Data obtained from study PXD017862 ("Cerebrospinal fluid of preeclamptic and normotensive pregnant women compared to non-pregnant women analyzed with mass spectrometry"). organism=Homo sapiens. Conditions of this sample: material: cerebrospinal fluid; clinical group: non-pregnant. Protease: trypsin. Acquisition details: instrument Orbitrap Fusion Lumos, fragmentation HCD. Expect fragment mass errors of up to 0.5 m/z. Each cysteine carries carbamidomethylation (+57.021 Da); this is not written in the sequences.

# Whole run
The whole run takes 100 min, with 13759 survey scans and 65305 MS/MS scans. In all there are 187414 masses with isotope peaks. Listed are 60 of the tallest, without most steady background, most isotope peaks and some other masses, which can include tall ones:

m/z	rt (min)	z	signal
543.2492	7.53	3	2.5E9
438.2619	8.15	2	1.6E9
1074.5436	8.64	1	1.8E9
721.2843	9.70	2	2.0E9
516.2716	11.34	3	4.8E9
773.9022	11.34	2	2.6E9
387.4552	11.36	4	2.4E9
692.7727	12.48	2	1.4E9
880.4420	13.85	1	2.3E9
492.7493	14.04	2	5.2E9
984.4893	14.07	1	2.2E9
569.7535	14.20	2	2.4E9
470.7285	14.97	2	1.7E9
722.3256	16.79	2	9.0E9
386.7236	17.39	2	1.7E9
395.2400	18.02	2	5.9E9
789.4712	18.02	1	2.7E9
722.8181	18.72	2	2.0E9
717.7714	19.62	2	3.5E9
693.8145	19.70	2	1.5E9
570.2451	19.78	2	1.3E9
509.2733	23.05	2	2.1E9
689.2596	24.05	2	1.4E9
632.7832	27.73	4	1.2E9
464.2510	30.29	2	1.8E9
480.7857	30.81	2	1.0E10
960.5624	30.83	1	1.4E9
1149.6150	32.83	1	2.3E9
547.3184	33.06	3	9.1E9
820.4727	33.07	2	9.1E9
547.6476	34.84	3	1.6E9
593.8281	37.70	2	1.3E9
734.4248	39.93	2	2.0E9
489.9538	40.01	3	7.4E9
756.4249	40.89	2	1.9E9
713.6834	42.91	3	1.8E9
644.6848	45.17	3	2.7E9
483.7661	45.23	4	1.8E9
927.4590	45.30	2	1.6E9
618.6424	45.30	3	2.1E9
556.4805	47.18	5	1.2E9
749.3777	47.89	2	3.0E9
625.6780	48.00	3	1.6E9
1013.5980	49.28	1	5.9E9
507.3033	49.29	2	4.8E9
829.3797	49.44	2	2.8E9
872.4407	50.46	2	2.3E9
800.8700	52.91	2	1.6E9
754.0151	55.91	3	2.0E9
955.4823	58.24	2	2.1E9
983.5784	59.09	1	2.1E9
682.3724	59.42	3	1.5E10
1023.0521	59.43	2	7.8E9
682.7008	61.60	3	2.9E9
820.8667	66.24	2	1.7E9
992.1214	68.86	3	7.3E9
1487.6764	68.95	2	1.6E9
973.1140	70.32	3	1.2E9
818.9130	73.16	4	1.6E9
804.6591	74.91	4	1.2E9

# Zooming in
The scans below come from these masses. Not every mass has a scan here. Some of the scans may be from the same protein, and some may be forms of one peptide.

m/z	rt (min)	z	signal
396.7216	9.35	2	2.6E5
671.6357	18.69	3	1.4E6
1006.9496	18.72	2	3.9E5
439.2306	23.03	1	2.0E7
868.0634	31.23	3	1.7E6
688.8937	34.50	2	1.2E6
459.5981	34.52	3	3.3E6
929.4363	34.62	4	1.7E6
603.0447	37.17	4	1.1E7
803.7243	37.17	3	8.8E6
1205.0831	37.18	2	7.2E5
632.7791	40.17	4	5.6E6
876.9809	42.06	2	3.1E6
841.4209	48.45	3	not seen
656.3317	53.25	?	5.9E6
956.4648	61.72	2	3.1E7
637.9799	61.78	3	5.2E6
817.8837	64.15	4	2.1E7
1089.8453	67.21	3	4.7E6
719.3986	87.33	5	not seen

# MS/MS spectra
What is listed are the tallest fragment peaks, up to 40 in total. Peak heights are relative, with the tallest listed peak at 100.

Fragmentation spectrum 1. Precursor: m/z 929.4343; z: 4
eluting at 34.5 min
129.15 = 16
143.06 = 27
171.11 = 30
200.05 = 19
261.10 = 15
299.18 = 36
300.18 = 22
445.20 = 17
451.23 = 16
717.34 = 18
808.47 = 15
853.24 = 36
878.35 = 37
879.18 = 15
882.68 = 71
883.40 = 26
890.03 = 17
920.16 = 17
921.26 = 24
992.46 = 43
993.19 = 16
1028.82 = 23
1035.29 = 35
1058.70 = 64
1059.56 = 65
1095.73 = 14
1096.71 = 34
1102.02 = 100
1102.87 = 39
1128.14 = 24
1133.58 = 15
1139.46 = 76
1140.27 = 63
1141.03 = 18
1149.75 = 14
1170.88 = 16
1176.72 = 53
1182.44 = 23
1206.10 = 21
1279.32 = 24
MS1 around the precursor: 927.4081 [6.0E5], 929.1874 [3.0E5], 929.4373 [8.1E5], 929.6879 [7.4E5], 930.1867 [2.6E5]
First choice: VAQLEAQ[Deamidated]CQEPCKDTVQIHDITGKDCQ[Deamidated]DIANK (0.25); else VAQLEAQCQ[Deamidated]EPCKDTVQIHDITGKDCQ[Deamidated]DIANK (0.20); else VAQ[Deamidated]LEAQCQEPCKDTVQIHDITGKDCQ[Deamidated]DIANK (0.10); else VAQLEAQCQEPCKDTVQ[Deamidated]IHDITGKDCQDIANK selected as M+1 (0.10); else something else (0.35)
Source protein: Fibrinogen gamma chain (FGG, P02679), if the peptide is right
Matched peaks, assuming the first: y2 261.10, y4 445.20, y10 1149.75, y14++ 808.47, y18++ 1028.82, y22++ 1279.32, y22+++ 853.24, y25+++ 992.46, y26+++ 1035.29, y28+++ 1102.02, y30+++ 1182.44, y31+++ 1206.10, b2 171.11, b3 299.18, b8++ 451.23, b20++ 1176.72, y1-H2O 129.15, y16-H2O++ 920.16, b8-H2O 883.40, a2 143.06, b16-H2O++ or b16-NH3++ 921.26

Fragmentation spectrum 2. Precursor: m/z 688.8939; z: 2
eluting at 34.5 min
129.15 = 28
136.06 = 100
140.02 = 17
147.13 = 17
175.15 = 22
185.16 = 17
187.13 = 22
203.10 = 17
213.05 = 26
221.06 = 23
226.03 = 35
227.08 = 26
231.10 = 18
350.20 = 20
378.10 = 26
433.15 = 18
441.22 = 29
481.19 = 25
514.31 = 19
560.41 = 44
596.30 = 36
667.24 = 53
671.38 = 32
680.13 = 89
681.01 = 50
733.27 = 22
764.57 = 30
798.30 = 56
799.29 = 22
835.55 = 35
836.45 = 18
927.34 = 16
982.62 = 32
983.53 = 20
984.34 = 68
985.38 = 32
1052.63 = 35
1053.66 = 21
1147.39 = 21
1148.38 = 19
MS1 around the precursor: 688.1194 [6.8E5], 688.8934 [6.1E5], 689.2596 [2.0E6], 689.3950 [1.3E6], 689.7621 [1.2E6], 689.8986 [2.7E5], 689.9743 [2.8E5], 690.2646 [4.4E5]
First choice: QEHFAHLLILR (0.99)
Source protein: Alpha-1-acid glycoprotein 1 (ORM1, P02763)
Matched peaks: y1 175.15, y4 514.31, y6 764.57, y7 835.55, y8 982.62, y9++ 560.41, b3-NH3 378.10, b5-NH3 596.30, b6-NH3 733.27, precursor-H2O++ 680.13, y7 M+1 836.45, y8 M+1 983.53

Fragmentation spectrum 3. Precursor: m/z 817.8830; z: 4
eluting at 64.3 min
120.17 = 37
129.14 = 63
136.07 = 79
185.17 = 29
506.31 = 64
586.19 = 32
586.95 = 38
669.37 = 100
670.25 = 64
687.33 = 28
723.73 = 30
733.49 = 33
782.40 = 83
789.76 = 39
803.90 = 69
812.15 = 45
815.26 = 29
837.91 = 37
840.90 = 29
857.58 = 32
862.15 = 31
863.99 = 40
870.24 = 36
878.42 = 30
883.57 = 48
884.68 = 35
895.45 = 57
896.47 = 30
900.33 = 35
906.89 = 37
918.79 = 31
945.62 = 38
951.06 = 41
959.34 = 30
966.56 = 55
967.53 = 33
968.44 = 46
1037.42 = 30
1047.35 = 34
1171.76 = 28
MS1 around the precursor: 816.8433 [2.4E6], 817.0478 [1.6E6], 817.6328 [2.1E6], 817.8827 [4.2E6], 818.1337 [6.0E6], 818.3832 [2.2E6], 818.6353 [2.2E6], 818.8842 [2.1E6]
First choice: SPHWGSTYSVSVVETDYDQYALLYSQGSK selected as M+1 (0.85); else something else (0.15)
Source protein: Prostaglandin-H2 D-isomerase (PTGDS, P41222)
Matched peaks: y5 506.31, y6 669.37, y7 782.40, y8 895.45, y9 966.56, y12++ 687.33, b2 185.17, y1-H2O 129.14, Imm-Y 136.07, y8 M+1 896.47, y9 M+1 967.53

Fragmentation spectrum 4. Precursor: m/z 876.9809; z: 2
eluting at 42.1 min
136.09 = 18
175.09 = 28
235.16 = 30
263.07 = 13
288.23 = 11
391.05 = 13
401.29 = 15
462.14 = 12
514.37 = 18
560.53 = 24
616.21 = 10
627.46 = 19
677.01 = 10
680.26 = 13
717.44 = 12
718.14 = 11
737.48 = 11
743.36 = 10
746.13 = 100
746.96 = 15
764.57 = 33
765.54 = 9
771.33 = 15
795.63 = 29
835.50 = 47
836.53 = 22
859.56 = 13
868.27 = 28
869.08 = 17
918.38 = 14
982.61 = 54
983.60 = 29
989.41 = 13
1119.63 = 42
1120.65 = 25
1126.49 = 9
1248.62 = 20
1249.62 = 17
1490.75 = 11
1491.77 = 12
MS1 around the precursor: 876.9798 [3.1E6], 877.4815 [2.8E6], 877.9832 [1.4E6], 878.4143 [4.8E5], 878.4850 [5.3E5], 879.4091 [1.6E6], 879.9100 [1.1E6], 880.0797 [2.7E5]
Relative to scan 2, the neutral mass is about 376.17 Da heavier. Shared peaks include that scan's y1, y4, y6, y7, y8 and y9++.
First choice: YVGGQEHFAHLLILR (0.99)
Source protein: Alpha-1-acid glycoprotein 1 (ORM1, P02763)
Matched peaks: y1 175.09, y2 288.23, y3 401.29, y4 514.37, y5 627.46, y6 764.57, y7 835.50, y8 982.61, y9 1119.63, y9++ 560.53, y10 1248.62, y12++ 717.44, y13 1490.75, y13++ 746.13, y14++ 795.63, b2 263.07, b7 771.33, b8 918.38, b9 989.41, b10 1126.49, b12++ 677.01, b6-H2O 616.21, a2 235.16, a7 743.36, precursor-H2O++ 868.27, y6 M+1 765.54, y7 M+1 836.53, y8 M+1 983.60, y9 M+1 1120.65, y10 M+1 1249.62, y13 M+1 1491.77

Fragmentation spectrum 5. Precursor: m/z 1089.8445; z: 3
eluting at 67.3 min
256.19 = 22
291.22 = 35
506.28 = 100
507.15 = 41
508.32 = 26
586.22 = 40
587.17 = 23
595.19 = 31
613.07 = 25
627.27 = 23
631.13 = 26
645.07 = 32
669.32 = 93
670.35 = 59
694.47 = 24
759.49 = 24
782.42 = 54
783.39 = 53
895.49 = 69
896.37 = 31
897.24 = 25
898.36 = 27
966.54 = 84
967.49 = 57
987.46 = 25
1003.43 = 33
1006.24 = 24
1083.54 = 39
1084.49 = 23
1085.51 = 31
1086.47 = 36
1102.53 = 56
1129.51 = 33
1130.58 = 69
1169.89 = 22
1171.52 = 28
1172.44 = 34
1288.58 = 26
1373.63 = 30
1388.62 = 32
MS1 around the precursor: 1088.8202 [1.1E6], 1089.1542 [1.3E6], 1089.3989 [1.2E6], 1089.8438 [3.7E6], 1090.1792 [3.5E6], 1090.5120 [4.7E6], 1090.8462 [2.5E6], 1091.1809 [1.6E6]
First choice: SPHWGSTYSVSVVETDYDQYALLYSQGSK (0.99)
Source protein: Prostaglandin-H2 D-isomerase (PTGDS, P41222)
Matched peaks: y3 291.22, y5 506.28, y6 669.32, y7 782.42, y8 895.49, y9 966.54, y10 1129.51, y19++ 1083.54, b9 1003.43, b10 1102.53, b11++ 595.19, b12 1288.58, b12++ 645.07, b13++ 694.47, b18++ 1006.24, b8-H2O 898.36, b11-H2O 1171.52, y5 M+1 507.15, y8 M+1 896.37, y9 M+1 967.49

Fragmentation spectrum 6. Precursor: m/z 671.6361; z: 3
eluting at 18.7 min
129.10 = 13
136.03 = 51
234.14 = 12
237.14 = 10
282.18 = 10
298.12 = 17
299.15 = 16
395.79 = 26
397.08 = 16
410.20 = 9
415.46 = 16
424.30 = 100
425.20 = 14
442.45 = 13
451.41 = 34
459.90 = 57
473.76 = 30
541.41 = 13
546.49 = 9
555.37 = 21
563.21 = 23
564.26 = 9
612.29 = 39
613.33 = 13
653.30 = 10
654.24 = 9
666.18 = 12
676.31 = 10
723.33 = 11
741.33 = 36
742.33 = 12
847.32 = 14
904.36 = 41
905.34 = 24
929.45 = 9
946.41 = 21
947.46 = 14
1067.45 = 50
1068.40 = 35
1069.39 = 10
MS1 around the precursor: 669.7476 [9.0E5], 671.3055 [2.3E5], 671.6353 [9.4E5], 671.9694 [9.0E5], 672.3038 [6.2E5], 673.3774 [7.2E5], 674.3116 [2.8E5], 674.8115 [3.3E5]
First choice: CHAGHLNGVYYQ[Deamidated]GGTYSK (0.95)
Source protein: Fibrinogen gamma chain (FGG, P02679)
Matched peaks: y2 234.14, y3 397.08, y6 612.29, y7 741.33, y8 904.36, y9 1067.45, b2 298.12, b5 563.21, b5++ 282.18, b6 676.31, b7++ 395.79, b8 847.32, b8++ 424.30, b9 946.41, b9++ 473.76, y1-H2O 129.10, y7-H2O 723.33, b10++ or y5 555.37, Imm-Y 136.03, b5 M+1 564.26, y6 M+1 613.33, y7 M+1 742.33, y8 M+1 905.34, b9 M+1 947.46, y9 M+1 1068.40

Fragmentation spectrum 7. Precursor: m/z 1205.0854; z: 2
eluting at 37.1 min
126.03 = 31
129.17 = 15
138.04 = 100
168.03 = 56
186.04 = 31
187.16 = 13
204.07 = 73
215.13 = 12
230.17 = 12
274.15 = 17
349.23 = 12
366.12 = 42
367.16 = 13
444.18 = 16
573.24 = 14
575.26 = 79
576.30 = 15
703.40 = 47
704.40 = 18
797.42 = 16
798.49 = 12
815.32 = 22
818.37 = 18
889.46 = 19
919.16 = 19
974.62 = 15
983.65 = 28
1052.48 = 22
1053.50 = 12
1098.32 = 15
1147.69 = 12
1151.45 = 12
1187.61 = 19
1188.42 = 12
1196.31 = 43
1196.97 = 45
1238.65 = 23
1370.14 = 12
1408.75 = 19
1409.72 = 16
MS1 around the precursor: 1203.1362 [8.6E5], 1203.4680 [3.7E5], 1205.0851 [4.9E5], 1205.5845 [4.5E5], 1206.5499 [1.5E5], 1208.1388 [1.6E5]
First choice: DVNDEKNWGLSVYADKPETTK (0.99)
Source protein: Alpha-1-acid glycoprotein 1 (ORM1, P02763)
Matched peaks: y3 349.23, y5 575.26, y6 703.40, y7 818.37, y8 889.46, y9 1052.48, y10 1151.45, y11 1238.65, y13 1408.75, y16++ 919.16, y17++ 983.65, y19++ 1098.32, y20++ 1147.69, b2 215.13, b4 444.18, b5 573.24, b7 815.32, y1-H2O 129.17, y2-H2O 230.17, y17-H2O++ 974.62, b7-H2O 797.42, precursor-H2O++ 1196.31, precursor-NH3++ 1196.97, y6 M+1 704.40, y9 M+1 1053.50, y13 M+1 1409.72

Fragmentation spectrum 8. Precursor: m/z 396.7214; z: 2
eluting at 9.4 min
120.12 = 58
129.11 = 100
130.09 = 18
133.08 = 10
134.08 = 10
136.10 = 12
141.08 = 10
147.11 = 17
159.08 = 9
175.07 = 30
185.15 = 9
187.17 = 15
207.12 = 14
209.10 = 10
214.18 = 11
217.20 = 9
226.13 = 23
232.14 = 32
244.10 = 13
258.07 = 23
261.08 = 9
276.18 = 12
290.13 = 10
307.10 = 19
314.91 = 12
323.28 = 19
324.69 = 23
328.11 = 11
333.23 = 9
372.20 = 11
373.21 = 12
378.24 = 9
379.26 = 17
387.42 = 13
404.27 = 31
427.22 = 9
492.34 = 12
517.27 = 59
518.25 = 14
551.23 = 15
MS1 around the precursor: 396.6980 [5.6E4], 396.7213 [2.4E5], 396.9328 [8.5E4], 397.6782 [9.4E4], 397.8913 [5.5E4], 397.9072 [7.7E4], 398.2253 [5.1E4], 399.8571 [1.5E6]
First choice: FKGLN[Deamidated]GR (0.95)
Source protein: Neurocan core protein (NCAN, O14594)
Matched peaks: y1 175.07, y2 232.14, y5 517.27, b2 276.18, b3 333.23, y2-H2O 214.18, b2-H2O 258.07, y5 M+1 518.25

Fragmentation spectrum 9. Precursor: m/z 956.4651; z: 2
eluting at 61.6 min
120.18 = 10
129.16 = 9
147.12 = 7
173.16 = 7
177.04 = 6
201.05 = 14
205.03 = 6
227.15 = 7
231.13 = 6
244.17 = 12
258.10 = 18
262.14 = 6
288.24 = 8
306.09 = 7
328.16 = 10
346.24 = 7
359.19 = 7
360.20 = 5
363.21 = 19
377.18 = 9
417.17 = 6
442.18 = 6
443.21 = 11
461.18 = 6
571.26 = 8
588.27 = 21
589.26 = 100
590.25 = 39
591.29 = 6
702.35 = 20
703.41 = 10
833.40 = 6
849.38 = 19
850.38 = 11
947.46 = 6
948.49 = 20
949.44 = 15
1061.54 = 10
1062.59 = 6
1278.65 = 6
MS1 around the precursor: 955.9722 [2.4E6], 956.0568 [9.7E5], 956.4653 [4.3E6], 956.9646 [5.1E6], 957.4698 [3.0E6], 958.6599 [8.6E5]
First choice: AQ[Deamidated]GFTEDTIVFLPQ[Deamidated]TDK (0.98)
Source protein: Prostaglandin-H2 D-isomerase (PTGDS, P41222)
Matched peaks: y1 147.12, y2 262.14, y3 363.21, y5 589.26, y6 702.35, y7 849.38, y8 948.49, y9 1061.54, b2 201.05, b3 258.10, y1-H2O 129.16, y2-H2O 244.17, y3-NH3 346.24, y5-H2O 571.26, b8-H2O 833.40, a2 173.16, a4 377.18, Imm-F 120.18, y5 M+1 590.25, y6 M+1 703.41, y7 M+1 850.38, y8 M+1 949.44, y9 M+1 1062.59

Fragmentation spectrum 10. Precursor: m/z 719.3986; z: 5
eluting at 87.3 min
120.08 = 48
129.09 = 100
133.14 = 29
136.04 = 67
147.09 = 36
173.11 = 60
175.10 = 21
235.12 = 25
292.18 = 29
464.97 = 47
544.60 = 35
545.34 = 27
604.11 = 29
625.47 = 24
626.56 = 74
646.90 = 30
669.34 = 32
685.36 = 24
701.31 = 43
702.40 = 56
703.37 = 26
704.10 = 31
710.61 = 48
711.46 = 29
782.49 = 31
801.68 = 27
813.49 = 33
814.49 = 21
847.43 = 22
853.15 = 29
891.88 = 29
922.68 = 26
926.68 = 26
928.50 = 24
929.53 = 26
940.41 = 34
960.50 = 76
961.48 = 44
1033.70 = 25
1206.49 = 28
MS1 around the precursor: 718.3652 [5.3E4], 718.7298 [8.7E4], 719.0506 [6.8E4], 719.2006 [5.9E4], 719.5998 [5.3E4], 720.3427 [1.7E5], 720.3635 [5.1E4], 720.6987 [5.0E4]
First choice: AKPALEDLRQGLLPVLESFKVSFLSALEEYTK selected as M+1 (0.90)
Source protein: Apolipoprotein A-I (APOA1, P02647)
Matched peaks: y1 147.09, y5 669.34, y6 782.49, y8 940.41, b12++ 646.90, b15++ 801.68, b17++ 922.68, b23+++ 847.43, y1-H2O 129.09, Imm-F 120.08, Imm-Y 136.04

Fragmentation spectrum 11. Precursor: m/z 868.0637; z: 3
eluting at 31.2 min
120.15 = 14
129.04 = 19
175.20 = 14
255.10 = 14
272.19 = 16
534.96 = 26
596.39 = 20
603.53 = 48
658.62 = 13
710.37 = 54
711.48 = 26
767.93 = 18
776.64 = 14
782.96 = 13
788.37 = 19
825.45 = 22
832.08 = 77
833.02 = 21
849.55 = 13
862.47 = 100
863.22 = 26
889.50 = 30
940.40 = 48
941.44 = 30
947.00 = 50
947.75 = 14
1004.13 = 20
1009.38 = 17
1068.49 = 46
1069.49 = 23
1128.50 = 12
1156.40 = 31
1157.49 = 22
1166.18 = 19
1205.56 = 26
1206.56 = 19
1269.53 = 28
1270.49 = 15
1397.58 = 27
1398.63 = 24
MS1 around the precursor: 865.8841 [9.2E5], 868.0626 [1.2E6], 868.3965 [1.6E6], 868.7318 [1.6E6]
First choice: TPHCSGANDFEAPFEQ[Deamidated]RASLNPR (0.65); else TPHCSGANDFEAPFEQRASLN[Deamidated]PR (0.20); else something else (0.15)
Localization is not certain.
Source protein: Homeobox protein Hox-C10 (HOXC10, Q9NYD6), if the peptide is right
Matched peaks, assuming the first: y1 175.20, y2 272.19, y11++ 658.62, y14++ 832.08, y15++ 889.50, b8 825.45, b9 940.40, b18++ 1009.38, b21++ 1166.18, y2-NH3 255.10, b12-H2O 1269.53, b22-H2O++ 1205.56, precursor-H2O+++ 862.47, Imm-F 120.15, b9 M+1 941.44, b12-H2O M+1 1270.49

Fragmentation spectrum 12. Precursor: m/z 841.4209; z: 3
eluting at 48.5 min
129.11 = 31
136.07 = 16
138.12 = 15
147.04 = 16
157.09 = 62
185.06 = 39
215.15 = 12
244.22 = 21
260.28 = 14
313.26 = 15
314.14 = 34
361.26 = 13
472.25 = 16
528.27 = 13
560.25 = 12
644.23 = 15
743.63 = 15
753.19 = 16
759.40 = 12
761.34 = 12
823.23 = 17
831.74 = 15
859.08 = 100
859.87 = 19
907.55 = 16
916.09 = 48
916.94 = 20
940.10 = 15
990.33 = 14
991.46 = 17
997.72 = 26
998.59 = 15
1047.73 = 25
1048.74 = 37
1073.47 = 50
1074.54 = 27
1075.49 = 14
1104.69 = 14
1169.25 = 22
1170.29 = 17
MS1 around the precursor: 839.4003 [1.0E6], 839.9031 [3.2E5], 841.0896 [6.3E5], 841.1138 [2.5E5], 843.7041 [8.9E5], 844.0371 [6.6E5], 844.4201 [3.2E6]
First choice: AIQLTYN[Deamidated]PDESSKPNMIDAATLK selected as M+1 (0.60); else AIQ[Deamidated]LTYNPDESSKPNMIDAATLK selected as M+1 (0.30)
Source protein: Fibrinogen gamma chain (FGG, P02679)
Matched peaks, assuming the first: y1 147.04, y2 260.28, y3 361.26, y10 1073.47, y14++ 753.19, y16++ 859.08, y17++ 916.09, y18++ 997.72, y19++ 1048.74, y21++ 1169.25, b2 185.06, b3 313.26, y1-H2O 129.11, y17-H2O++ 907.55, a2 157.09, Imm-Y 136.07, y10 M+1 1074.54

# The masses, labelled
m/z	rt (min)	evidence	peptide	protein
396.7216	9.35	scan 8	FKGLN[Deamidated]GR	NCAN
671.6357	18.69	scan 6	CHAGHLNGVYYQ[Deamidated]GGTYSK	FGG
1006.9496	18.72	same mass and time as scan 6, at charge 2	CHAGHLNGVYYQ[Deamidated]GGTYSK	FGG
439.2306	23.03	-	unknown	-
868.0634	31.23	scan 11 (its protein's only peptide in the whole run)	TPHCSGANDFEAPFEQ[Deamidated]RASLNPR (uncertain)	HOXC10, if the peptide is right (rests on one peptide)
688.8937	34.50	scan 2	QEHFAHLLILR	ORM1
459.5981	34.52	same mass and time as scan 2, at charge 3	QEHFAHLLILR	ORM1
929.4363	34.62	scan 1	VAQLEAQ[Deamidated]CQEPCKDTVQIHDITGKDCQ[Deamidated]DIANK (only a guess)	FGG, if the peptide is right
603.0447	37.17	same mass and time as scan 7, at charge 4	DVNDEKNWGLSVYADKPETTK	ORM1
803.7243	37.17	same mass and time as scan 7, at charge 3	DVNDEKNWGLSVYADKPETTK	ORM1
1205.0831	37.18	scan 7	DVNDEKNWGLSVYADKPETTK	ORM1
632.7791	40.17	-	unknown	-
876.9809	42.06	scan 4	YVGGQEHFAHLLILR	ORM1
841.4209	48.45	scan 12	AIQLTYN[Deamidated]PDESSKPNMIDAATLK selected as M+1 (uncertain)	FGG
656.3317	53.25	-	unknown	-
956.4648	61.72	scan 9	AQ[Deamidated]GFTEDTIVFLPQ[Deamidated]TDK	PTGDS
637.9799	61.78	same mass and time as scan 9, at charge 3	AQ[Deamidated]GFTEDTIVFLPQ[Deamidated]TDK	PTGDS
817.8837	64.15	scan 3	SPHWGSTYSVSVVETDYDQYALLYSQGSK selected as M+1	PTGDS
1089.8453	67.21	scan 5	SPHWGSTYSVSVVETDYDQYALLYSQGSK	PTGDS
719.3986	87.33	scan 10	AKPALEDLRQGLLPVLESFKVSFLSALEEYTK selected as M+1	APOA1

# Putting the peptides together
- Scans 2, 4 and 7: 3 peptides of Alpha-1-acid glycoprotein 1 (ORM1, P02763). These scans cover residues 109-123 and 133-153 of its 201 residues.
- Scans 3, 5 and 9: 2 peptides of Prostaglandin-H2 D-isomerase (PTGDS, P41222). These scans cover residues 109-137 and 169-185 of its 190 residues.
- Scans 6 and 12: 2 peptides of Fibrinogen gamma chain (FGG, P02679). These scans cover residues 89-111 and 365-382 of its 453 residues. Scan 1 may belong here too.